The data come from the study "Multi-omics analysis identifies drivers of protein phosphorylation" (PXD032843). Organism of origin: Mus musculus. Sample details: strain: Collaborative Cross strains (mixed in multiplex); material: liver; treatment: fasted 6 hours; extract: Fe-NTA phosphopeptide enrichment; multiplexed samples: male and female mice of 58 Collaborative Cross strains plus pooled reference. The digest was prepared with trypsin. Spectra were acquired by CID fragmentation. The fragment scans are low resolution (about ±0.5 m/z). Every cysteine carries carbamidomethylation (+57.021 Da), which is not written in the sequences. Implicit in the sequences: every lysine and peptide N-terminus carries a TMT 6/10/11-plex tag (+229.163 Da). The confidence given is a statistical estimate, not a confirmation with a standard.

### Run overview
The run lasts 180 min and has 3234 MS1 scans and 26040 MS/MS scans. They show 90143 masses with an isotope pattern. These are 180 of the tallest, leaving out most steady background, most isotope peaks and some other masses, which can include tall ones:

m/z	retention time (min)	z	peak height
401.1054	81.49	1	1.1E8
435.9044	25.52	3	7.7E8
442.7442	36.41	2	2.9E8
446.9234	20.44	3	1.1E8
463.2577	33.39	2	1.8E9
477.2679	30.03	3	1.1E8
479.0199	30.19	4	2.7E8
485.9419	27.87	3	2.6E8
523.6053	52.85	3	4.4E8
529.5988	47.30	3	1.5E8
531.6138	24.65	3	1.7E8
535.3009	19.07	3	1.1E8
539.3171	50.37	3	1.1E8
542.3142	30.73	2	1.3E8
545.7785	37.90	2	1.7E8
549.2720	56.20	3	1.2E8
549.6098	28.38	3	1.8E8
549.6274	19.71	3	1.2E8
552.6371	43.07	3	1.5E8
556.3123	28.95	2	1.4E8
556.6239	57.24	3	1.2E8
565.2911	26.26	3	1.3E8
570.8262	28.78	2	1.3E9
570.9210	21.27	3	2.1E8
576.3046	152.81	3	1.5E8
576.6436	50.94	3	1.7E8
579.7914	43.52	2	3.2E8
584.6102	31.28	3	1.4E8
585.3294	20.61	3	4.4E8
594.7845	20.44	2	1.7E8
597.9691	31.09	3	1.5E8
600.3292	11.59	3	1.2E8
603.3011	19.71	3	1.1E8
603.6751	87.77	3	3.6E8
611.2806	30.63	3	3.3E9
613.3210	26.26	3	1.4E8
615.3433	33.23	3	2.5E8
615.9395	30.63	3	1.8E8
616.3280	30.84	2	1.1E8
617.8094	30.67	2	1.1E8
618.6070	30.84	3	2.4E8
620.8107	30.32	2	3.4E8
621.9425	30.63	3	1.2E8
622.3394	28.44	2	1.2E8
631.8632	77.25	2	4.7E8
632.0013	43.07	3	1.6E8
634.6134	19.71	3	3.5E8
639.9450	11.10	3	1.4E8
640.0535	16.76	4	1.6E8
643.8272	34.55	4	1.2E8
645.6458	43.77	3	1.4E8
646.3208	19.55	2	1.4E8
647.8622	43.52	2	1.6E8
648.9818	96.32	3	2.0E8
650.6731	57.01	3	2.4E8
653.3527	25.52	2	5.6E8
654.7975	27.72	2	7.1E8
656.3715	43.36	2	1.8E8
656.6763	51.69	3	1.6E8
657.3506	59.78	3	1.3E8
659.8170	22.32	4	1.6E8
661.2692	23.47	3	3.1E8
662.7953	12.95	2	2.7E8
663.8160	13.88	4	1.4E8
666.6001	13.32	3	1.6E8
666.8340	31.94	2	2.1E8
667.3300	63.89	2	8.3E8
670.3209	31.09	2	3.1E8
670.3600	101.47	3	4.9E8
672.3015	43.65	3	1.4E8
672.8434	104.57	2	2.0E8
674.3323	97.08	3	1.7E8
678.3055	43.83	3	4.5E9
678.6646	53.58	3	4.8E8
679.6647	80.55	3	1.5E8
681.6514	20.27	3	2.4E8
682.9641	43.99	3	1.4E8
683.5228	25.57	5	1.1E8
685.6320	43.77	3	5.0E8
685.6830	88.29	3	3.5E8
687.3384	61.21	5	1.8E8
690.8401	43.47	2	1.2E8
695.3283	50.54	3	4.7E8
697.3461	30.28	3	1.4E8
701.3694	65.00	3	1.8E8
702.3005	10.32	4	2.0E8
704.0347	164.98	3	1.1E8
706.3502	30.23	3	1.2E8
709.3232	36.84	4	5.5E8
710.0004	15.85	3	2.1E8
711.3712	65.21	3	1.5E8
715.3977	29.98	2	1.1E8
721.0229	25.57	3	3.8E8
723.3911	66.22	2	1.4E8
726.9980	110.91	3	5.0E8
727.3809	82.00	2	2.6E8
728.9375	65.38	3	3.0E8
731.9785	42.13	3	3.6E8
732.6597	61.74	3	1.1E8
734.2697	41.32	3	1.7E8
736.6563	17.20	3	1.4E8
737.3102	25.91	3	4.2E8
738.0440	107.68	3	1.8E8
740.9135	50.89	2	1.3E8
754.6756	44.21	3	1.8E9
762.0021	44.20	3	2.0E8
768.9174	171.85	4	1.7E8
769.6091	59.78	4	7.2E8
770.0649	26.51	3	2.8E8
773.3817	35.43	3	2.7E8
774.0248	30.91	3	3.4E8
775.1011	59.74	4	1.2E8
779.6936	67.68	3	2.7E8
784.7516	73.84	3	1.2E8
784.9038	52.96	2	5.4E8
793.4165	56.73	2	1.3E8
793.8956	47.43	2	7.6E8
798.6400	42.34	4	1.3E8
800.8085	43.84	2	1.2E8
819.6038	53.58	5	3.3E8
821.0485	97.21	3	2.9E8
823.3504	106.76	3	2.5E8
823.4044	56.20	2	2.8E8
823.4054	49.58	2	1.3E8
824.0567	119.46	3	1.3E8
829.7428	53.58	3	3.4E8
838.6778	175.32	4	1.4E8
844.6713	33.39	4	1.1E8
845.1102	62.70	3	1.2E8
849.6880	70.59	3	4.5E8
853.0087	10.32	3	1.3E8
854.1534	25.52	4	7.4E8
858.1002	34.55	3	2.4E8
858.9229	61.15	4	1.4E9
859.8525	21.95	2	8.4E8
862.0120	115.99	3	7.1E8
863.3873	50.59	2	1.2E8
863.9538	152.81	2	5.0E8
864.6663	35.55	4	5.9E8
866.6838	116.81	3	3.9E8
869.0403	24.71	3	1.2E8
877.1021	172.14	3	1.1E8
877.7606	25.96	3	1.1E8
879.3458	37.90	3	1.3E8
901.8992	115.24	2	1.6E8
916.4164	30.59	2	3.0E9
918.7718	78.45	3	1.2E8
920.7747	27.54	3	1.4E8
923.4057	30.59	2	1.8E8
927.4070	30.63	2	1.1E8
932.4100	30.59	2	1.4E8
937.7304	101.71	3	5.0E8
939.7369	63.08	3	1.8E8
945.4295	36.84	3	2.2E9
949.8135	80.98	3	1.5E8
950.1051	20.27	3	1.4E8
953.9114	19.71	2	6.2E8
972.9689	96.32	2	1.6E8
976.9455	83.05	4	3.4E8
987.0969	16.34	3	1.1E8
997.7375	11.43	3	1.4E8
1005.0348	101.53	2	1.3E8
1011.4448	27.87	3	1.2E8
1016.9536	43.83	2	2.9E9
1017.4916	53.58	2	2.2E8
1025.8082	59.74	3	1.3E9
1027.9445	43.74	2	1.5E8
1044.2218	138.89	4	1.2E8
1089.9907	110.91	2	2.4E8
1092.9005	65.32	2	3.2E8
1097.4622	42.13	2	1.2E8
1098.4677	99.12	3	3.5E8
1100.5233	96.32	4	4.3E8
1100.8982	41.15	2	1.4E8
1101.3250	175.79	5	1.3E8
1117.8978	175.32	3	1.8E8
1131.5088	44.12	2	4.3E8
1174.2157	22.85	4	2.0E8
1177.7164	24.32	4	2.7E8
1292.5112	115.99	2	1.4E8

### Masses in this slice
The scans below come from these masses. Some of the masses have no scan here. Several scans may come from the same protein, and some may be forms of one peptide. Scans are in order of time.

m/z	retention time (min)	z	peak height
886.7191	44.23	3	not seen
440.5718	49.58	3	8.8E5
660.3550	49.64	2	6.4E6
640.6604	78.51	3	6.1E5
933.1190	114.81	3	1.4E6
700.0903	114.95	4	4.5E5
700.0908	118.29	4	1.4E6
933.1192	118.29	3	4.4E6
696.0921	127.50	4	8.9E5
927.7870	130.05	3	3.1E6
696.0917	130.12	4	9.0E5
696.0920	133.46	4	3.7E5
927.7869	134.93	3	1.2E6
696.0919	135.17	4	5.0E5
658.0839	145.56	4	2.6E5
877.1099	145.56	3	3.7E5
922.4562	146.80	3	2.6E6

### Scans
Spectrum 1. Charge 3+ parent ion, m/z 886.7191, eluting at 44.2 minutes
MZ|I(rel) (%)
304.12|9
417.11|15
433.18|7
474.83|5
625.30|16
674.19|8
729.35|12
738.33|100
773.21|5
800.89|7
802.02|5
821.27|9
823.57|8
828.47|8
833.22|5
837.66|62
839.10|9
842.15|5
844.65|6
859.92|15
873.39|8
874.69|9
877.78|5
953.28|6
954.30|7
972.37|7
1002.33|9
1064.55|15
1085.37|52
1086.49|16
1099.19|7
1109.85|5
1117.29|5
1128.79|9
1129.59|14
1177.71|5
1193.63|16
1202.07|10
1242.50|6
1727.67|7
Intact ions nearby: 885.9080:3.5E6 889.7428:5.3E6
Shortlist: {"LLCQEET[Phospho]PEATEDERDEER": 0.99}
Peak annotations: y2 at 304.12, y3 at 433.18, y6 at 833.22, y7++ at 474.83, y10++ at 625.30, y12++ at 738.33, b5 at 873.39, b6 at 1002.33, b18++ at 1242.50, y14-H3PO4++ at 844.65, y18-H3PO4++ at 1109.85, b7-H3PO4 at 1085.37, b13-H3PO4 at 1727.67, b16-H3PO4++ at 1064.55, b17-H3PO4++ at 1128.79, b18-H3PO4++ at 1193.63, y6++ or y10+++ at 417.11, b7-H3PO4 M+1 at 1086.49

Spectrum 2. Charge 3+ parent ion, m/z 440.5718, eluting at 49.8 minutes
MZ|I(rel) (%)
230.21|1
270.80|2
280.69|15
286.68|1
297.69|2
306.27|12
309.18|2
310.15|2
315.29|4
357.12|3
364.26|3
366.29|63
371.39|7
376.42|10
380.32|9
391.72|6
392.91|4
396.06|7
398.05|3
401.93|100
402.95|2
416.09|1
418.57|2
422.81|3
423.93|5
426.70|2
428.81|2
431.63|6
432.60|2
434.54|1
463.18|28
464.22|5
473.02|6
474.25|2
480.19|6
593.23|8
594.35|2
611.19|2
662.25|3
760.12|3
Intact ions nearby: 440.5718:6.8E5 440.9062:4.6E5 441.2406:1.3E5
Shortlist: {"YSLS[Phospho]PSK": 0.90}
Peak annotations: y1 at 376.42, y2 at 463.18, y3++ at 280.69, y4++ at 364.26, b2 at 480.19, b3 at 593.23, b4 at 760.12, y4-H3PO4++ at 315.29, b4-H3PO4 at 662.25, b5-H3PO4++ at 380.32, b3 M+1 at 594.35

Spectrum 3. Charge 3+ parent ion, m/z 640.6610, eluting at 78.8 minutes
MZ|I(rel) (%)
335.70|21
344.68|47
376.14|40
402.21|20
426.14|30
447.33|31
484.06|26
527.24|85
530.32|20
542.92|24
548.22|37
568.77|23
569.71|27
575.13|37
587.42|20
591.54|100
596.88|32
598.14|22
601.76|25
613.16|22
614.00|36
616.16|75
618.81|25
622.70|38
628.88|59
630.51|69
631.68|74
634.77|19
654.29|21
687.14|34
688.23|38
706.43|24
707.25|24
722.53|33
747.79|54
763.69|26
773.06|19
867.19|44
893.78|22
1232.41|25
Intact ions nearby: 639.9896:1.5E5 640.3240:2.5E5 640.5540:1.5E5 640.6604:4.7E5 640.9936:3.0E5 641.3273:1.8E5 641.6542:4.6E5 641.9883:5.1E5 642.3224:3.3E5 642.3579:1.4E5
Shortlist: {"ATPGNLGSS[Phospho]VLAS[Phospho]K": 0.40, "ATPGNLGS[Phospho]SVLAS[Phospho]K": 0.40, "other": 0.20}
Peak annotations for the first candidate: y1 at 376.14, y8++ at 569.71, b2 at 402.21, b5++ at 335.70, b11++ at 654.29, b13++ at 773.06, b9++ or b10-H3PO4++ at 548.22, prec-H2O+++ at 634.77

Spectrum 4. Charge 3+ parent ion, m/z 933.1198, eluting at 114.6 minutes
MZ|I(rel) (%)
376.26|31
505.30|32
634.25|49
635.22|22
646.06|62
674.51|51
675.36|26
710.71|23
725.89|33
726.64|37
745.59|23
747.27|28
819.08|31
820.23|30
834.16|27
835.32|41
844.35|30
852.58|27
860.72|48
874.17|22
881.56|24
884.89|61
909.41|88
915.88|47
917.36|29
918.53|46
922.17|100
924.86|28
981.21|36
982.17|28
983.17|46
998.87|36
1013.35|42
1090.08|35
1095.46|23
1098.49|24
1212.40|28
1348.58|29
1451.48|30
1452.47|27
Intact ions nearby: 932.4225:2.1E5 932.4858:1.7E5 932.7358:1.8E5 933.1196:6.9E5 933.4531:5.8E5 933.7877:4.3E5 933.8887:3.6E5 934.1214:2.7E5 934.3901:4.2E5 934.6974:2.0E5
Shortlist: {"QM[Oxidation]NMS[Phospho]PPPGNAGPVIM[Oxidation]SLEEK": 0.65, "QMNM[Oxidation]S[Phospho]PPPGNAGPVIM[Oxidation]SLEEK": 0.35}
Peak annotations for the first candidate: y1 at 376.26, y2 at 505.30, y3 at 634.25, y4 at 747.27, y9++ at 646.06, y10++ at 674.51, y14++ at 844.35, y18++ at 1090.08, b5 at 917.36, b11++ at 725.89, b14++ at 852.58, b15++ at 909.41, b12-H2O++ at 745.59, b19-H3PO4++ or y19-H3PO4++ at 1098.49, y3 M+1 at 635.22

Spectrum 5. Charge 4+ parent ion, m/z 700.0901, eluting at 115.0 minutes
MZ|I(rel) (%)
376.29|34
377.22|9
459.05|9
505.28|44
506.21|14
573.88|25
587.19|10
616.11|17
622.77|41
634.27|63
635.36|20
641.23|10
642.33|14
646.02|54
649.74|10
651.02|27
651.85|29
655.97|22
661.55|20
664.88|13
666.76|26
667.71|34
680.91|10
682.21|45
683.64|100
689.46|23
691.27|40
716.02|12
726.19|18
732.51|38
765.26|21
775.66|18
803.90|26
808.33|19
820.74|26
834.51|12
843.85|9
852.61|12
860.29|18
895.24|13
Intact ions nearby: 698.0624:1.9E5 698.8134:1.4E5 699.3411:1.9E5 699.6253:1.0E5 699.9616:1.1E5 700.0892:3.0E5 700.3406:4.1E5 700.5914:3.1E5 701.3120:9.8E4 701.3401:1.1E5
Shortlist: {"QMNM[Oxidation]S[Phospho]PPPGNAGPVIM[Oxidation]SLEEK": 0.40, "QM[Oxidation]NMS[Phospho]PPPGNAGPVIM[Oxidation]SLEEK": 0.40, "QM[Oxidation]NM[Oxidation]S[Phospho]PPPGNAGPVIMSLEEK": 0.10}
Peak annotations for the first candidate: y1 at 376.29, y2 at 505.28, y3 at 634.27, y5 at 834.51, y9++ at 646.02, b14++ at 852.61, b10-H3PO4++ at 641.23, y1 M+1 at 377.22, y2 M+1 at 506.21, y3 M+1 at 635.36

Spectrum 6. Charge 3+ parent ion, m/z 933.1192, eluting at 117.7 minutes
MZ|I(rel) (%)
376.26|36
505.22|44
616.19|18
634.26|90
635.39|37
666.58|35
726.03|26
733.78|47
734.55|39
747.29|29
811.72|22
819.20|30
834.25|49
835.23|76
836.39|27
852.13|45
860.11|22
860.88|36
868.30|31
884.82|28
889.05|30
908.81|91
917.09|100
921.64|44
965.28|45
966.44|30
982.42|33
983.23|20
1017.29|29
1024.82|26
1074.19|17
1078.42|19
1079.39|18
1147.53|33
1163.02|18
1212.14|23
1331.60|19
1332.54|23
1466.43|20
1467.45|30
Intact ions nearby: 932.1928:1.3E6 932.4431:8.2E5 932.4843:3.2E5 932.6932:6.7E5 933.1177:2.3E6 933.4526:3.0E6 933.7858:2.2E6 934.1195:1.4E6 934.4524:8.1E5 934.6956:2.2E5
Shortlist: {"QM[Oxidation]NM[Oxidation]S[Phospho]PPPGNAGPVIMSLEEK": 0.98}
Peak annotations: y1 at 376.26, y3 at 634.26, y4 at 747.29, y5 at 834.25, y6 at 965.28, y7 at 1078.42, y10 at 1331.60, y10++ at 666.58, y15++ at 884.82, b11 at 1466.43, b11++ at 733.78, b14++ at 860.11, b15++ at 917.09, b16++ at 982.42, y3-H2O at 616.19, b5-H3PO4 at 835.23, b14-H3PO4++ at 811.72, b15-H3PO4++ at 868.30, b20-H3PO4++ at 1163.02, y2 or b2 at 505.22, b17-H2O++ or b17-NH3++ at 1017.29, y3 M+1 at 635.39, b5-H3PO4 M+1 at 836.39, y6 M+1 at 966.44

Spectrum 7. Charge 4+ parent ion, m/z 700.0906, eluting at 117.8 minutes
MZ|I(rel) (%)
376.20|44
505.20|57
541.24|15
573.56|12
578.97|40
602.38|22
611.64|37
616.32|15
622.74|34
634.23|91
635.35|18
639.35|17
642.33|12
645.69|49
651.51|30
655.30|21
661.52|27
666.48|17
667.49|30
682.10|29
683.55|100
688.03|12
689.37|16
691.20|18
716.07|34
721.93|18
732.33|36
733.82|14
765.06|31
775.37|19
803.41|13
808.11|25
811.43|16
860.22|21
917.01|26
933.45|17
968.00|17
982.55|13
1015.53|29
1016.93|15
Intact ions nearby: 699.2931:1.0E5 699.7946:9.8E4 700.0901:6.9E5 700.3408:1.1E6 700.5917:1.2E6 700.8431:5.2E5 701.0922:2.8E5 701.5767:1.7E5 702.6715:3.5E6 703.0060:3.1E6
The same neutral mass as scan 6, at another charge and at about the same time. The peaks in common include scan 6's b11++, b14++, b15++, b16++, y1, y3 and y10++.
Shortlist: {"QM[Oxidation]NM[Oxidation]S[Phospho]PPPGNAGPVIMSLEEK": 0.70, "QM[Oxidation]NMS[Phospho]PPPGNAGPVIM[Oxidation]SLEEK": 0.10, "QMNM[Oxidation]S[Phospho]PPPGNAGPVIM[Oxidation]SLEEK": 0.05}
Peak annotations for the first candidate: y1 at 376.20, y3 at 634.23, y10++ at 666.48, b11++ at 733.82, b14++ at 860.22, b15++ at 917.01, b16++ at 982.55, y3-H2O at 616.32, b10-H2O++ at 689.37, y2 or b2 at 505.20, y17++ or b17-H2O++ at 1016.93, y3 M+1 at 635.35

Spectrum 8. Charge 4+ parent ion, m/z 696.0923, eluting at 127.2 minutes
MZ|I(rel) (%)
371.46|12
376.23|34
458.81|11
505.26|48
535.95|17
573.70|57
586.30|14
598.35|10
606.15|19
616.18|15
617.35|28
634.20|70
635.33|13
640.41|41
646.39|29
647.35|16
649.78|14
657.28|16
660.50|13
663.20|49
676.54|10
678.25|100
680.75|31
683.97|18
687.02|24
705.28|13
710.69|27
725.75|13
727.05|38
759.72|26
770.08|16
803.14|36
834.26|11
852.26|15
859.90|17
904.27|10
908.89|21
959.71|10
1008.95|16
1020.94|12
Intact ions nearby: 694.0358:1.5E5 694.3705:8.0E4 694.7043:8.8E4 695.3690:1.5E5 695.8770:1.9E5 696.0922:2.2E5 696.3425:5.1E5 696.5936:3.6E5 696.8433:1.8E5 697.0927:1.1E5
Shortlist: {"QMNM[Oxidation]S[Phospho]PPPGNAGPVIMSLEEK": 0.35, "QM[Oxidation]NMS[Phospho]PPPGNAGPVIMSLEEK": 0.25, "other": 0.40}
Peak annotations for the first candidate: y1 at 376.23, y2 at 505.26, y3 at 634.20, y5 at 834.26, b11++ at 725.75, b13++ at 803.14, b14++ at 852.26, b15++ at 908.89, b3-NH3 at 586.30, b12-H3PO4++ at 705.28, b15-H3PO4++ at 859.90, b17-H2O++ at 1008.95, y3 M+1 at 635.33

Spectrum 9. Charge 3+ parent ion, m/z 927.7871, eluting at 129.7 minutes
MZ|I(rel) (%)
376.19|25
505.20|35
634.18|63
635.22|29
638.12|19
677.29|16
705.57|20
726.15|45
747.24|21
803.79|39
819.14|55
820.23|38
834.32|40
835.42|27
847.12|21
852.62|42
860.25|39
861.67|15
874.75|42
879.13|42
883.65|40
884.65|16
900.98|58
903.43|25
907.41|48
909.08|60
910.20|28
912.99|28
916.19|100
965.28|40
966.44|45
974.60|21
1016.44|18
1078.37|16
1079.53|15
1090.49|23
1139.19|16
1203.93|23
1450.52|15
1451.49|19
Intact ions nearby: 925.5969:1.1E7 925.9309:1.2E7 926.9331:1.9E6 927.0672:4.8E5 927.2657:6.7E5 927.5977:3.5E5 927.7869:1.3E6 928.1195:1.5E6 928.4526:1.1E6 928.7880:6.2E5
Relative to scan 6, this peptide measures about 16.00 Da lighter. Shared peaks include scan 6's y1, y3, y4, y5 and y7. Shifted by that mass, divided by the ion's charge: that scan's b11 to 1450.52, b11++ to 726.15, b15++ to 909.08, b16++ to 974.60.
Shortlist: {"QMNM[Oxidation]S[Phospho]PPPGNAGPVIMSLEEK": 0.55, "QM[Oxidation]NMS[Phospho]PPPGNAGPVIMSLEEK": 0.40}
Peak annotations for the first candidate: y1 at 376.19, y2 at 505.20, y3 at 634.18, y4 at 747.24, y5 at 834.32, y7 at 1078.37, y17++ at 1016.44, b11 at 1450.52, b11++ at 726.15, b14++ at 852.62, b15++ at 909.08, b16++ at 974.60, b19++ at 1139.19, b5-H3PO4 at 819.14, b11-H3PO4++ at 677.29, b12-H3PO4++ at 705.57, b14-H3PO4++ at 803.79, b15-H3PO4++ at 860.25, y6 or b16-H2O++ at 965.28, y18++ or b19-H3PO4++ at 1090.49, y3 M+1 at 635.22, y5 M+1 at 835.42

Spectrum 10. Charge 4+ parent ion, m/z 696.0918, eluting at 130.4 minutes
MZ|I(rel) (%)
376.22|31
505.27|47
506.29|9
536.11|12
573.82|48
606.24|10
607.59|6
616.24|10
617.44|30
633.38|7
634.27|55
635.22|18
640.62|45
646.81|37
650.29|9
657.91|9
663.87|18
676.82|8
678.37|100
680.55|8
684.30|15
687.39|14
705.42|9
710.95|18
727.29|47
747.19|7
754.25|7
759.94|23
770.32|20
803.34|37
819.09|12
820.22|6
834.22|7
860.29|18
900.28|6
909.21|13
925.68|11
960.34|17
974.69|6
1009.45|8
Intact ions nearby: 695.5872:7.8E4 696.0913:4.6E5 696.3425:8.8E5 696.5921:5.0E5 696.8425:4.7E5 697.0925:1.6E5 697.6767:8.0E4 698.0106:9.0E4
Shortlist: {"QM[Oxidation]NMS[Phospho]PPPGNAGPVIMSLEEK": 0.50, "QMNM[Oxidation]S[Phospho]PPPGNAGPVIMSLEEK": 0.35, "other": 0.15}
Peak annotations for the first candidate: y1 at 376.22, y3 at 634.27, y4 at 747.19, y5 at 834.22, b9++ at 633.38, b15++ at 909.21, b16++ at 974.69, y3-H2O at 616.24, b11-H3PO4++ at 676.82, b12-H3PO4++ at 705.42, b15-H3PO4++ at 860.29, b16-H3PO4++ at 925.68, y2 or b2 at 505.27, b13++ or b14-H3PO4++ at 803.34, y3 M+1 at 635.22

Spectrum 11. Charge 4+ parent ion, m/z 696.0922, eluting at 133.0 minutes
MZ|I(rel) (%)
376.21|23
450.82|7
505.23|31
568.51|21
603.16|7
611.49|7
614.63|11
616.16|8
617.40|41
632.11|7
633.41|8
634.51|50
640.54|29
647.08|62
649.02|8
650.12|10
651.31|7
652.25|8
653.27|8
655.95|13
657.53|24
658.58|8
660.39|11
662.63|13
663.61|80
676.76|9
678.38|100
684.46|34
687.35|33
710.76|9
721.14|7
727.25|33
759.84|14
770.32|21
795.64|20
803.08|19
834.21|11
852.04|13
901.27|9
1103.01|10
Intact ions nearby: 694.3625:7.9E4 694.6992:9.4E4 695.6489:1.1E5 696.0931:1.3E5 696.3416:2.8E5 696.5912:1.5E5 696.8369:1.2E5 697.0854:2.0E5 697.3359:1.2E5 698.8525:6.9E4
Relative to scan 6, the neutral mass is about 16.00 Da lighter. Recurring here: scan 6's y1, y3 and y5.
Shortlist: {"QMNMS[Phospho]PPPGNAGPVIM[Oxidation]SLEEK": 0.70, "QMNM[Oxidation]S[Phospho]PPPGNAGPVIMSLEEK": 0.15, "other": 0.15}
Peak annotations for the first candidate: y1 at 376.21, y2 at 505.23, y3 at 634.51, y5 at 834.21, b3 at 603.16, b5 at 901.27, b6-H3PO4++ at 450.82, b10-H3PO4++ at 633.41, b15-H3PO4++ at 852.04, y13++ or b14-H3PO4++ at 795.64

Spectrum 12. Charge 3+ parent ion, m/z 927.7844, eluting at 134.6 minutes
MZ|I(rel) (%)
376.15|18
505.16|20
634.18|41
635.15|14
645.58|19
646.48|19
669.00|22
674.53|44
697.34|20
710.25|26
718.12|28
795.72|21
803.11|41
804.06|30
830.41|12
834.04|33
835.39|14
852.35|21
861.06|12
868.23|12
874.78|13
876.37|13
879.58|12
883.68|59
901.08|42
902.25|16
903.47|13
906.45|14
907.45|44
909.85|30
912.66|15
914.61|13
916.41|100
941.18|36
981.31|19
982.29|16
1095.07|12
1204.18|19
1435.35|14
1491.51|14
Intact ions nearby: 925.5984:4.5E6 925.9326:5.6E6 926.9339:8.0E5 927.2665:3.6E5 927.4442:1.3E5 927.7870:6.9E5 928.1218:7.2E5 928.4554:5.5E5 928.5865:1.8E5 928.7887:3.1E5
Shortlist: {"QMNMS[Phospho]PPPGNAGPVIM[Oxidation]SLEEK": 0.99}
Peak annotations: y1 at 376.15, y2 at 505.16, y3 at 634.18, y6 at 981.31, y10++ at 674.53, y11++ at 710.25, y16++ at 941.18, b11++ at 718.12, b12 at 1491.51, b5-H3PO4 at 803.11, b11-H3PO4++ at 669.00, b12-H3PO4++ at 697.34, b15-H3PO4++ at 852.35, y13++ or b14-H3PO4++ at 795.72, b14-H2O++ or y14-NH3++ at 835.39, b15++ or b5 at 901.08, y3 M+1 at 635.15

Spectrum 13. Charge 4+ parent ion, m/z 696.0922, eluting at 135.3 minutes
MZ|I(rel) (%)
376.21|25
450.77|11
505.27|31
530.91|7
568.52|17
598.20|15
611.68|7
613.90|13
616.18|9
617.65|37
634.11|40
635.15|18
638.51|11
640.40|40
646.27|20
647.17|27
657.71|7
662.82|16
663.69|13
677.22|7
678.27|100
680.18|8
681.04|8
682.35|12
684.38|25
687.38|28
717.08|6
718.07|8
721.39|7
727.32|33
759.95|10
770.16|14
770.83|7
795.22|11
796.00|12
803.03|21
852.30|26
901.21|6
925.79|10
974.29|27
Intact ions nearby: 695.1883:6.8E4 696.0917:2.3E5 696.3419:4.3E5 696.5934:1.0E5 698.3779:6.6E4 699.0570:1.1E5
Same neutral mass as scan 12, at another charge. The peaks in common include scan 12's b11++, y1, y2 and y3.
Shortlist: {"QMNMS[Phospho]PPPGNAGPVIM[Oxidation]SLEEK": 0.75, "QMNM[Oxidation]S[Phospho]PPPGNAGPVIMSLEEK": 0.05, "QM[Oxidation]NMS[Phospho]PPPGNAGPVIMSLEEK": 0.05}
Peak annotations for the first candidate: y1 at 376.21, y2 at 505.27, y3 at 634.11, b5 at 901.21, b10++ at 682.35, b11++ at 718.07, b16++ at 974.29, b16-H3PO4++ at 925.79, y3 M+1 at 635.15

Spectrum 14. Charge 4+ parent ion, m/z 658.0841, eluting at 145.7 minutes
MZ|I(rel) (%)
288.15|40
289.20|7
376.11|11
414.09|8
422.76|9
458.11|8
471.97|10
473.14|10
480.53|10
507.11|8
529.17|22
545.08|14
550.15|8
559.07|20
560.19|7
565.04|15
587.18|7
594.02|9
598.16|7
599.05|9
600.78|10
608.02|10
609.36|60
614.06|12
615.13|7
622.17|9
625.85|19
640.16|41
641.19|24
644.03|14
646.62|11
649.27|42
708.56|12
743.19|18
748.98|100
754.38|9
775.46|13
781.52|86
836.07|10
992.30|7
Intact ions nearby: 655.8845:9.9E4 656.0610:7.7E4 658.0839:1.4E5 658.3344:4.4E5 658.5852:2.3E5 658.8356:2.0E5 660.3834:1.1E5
Shortlist: {"RLS[Phospho]FEASNPPFDVGRPFDLR": 0.85, "other": 0.15}
Peak annotations: y2 at 288.15, y4 at 550.15, y8++ at 480.53, y12++ at 708.56, b5++ at 471.97, b6++ at 507.11, b8++ at 608.02, b18+++ at 781.52, b3-NH3 at 649.27, b5-H3PO4++ at 422.76, b6-H3PO4++ at 458.11, b8-H3PO4++ at 559.07, y19+++ or b18-H3PO4+++ at 748.98

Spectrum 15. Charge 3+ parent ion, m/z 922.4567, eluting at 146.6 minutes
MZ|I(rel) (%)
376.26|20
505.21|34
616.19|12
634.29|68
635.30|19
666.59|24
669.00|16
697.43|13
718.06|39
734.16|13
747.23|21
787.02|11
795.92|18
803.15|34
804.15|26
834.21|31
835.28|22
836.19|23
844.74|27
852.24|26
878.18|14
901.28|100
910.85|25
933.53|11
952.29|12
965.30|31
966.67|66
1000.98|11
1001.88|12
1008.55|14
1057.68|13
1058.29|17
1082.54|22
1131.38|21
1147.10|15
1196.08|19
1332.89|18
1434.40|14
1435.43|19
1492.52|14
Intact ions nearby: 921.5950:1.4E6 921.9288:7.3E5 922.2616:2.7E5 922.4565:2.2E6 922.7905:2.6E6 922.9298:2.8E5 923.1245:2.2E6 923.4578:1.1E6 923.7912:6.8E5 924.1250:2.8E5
Against scan 12, the neutral mass is about 15.98 Da lighter. Shared peaks include that scan's b11++, y1, y2 and y3. Moved by the same mass, divided by the ion's charge: that scan's y6 to 965.30, y10++ to 666.59.
Shortlist: {"QMNMS[Phospho]PPPGNAGPVIMSLEEK": 0.99}
Peak annotations: y1 at 376.26, y2 at 505.21, y3 at 634.29, y4 at 747.23, y5 at 834.21, y6 at 965.30, y10++ at 666.59, y14++ at 836.19, b4 at 734.16, b5 at 901.28, b11 at 1434.40, b11++ at 718.06, b14++ at 844.74, b16++ at 966.67, b19++ at 1131.38, y3-H2O at 616.19, b5-H3PO4 at 803.15, b11-H3PO4++ at 669.00, b12-H3PO4++ at 697.43, b15-H3PO4++ at 852.24, b17-H2O++ at 1000.98, b18-H2O++ at 1057.68, y3 M+1 at 635.30

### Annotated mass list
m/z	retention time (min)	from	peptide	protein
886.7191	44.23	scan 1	LLCQEET[Phospho]PEATEDERDEER	Mettl16
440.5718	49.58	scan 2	YSLS[Phospho]PSK	Ranbp2
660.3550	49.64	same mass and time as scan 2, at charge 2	YSLS[Phospho]PSK	Ranbp2
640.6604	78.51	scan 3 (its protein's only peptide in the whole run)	ATPGNLGSS[Phospho]VLAS[Phospho]K (site uncertain)	Pip4k2a (rests on one peptide)
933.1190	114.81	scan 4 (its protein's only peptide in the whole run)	QM[Oxidation]NMS[Phospho]PPPGNAGPVIM[Oxidation]SLEEK (site uncertain)	Pabpn1 (rests on one peptide)
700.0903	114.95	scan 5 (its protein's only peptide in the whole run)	QMNM[Oxidation]S[Phospho]PPPGNAGPVIM[Oxidation]SLEEK (site uncertain)	Pabpn1 (rests on one peptide)
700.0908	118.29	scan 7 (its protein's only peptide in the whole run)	QM[Oxidation]NM[Oxidation]S[Phospho]PPPGNAGPVIMSLEEK (site uncertain)	Pabpn1 (rests on one peptide)
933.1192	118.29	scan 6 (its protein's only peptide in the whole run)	QM[Oxidation]NM[Oxidation]S[Phospho]PPPGNAGPVIMSLEEK	Pabpn1 (rests on one peptide)
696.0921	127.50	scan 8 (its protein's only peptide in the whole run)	QMNM[Oxidation]S[Phospho]PPPGNAGPVIMSLEEK (only a guess)	Pabpn1, if the peptide is right (rests on one peptide)
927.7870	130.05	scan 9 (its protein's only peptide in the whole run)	QMNM[Oxidation]S[Phospho]PPPGNAGPVIMSLEEK (site uncertain)	Pabpn1 (rests on one peptide)
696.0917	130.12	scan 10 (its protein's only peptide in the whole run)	QM[Oxidation]NMS[Phospho]PPPGNAGPVIMSLEEK (site uncertain)	Pabpn1 (rests on one peptide)
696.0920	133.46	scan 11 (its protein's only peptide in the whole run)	QMNMS[Phospho]PPPGNAGPVIM[Oxidation]SLEEK (site uncertain)	Pabpn1 (rests on one peptide)
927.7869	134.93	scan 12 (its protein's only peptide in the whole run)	QMNMS[Phospho]PPPGNAGPVIM[Oxidation]SLEEK	Pabpn1 (rests on one peptide)
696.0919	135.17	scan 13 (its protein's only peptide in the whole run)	QMNMS[Phospho]PPPGNAGPVIM[Oxidation]SLEEK (site uncertain)	Pabpn1 (rests on one peptide)
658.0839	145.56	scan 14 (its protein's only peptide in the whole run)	RLS[Phospho]FEASNPPFDVGRPFDLR	Tmem131 (rests on one peptide)
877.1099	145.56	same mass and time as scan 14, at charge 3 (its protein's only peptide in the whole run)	RLS[Phospho]FEASNPPFDVGRPFDLR	Tmem131 (rests on one peptide)
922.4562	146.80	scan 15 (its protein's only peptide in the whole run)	QMNMS[Phospho]PPPGNAGPVIMSLEEK	Pabpn1 (rests on one peptide)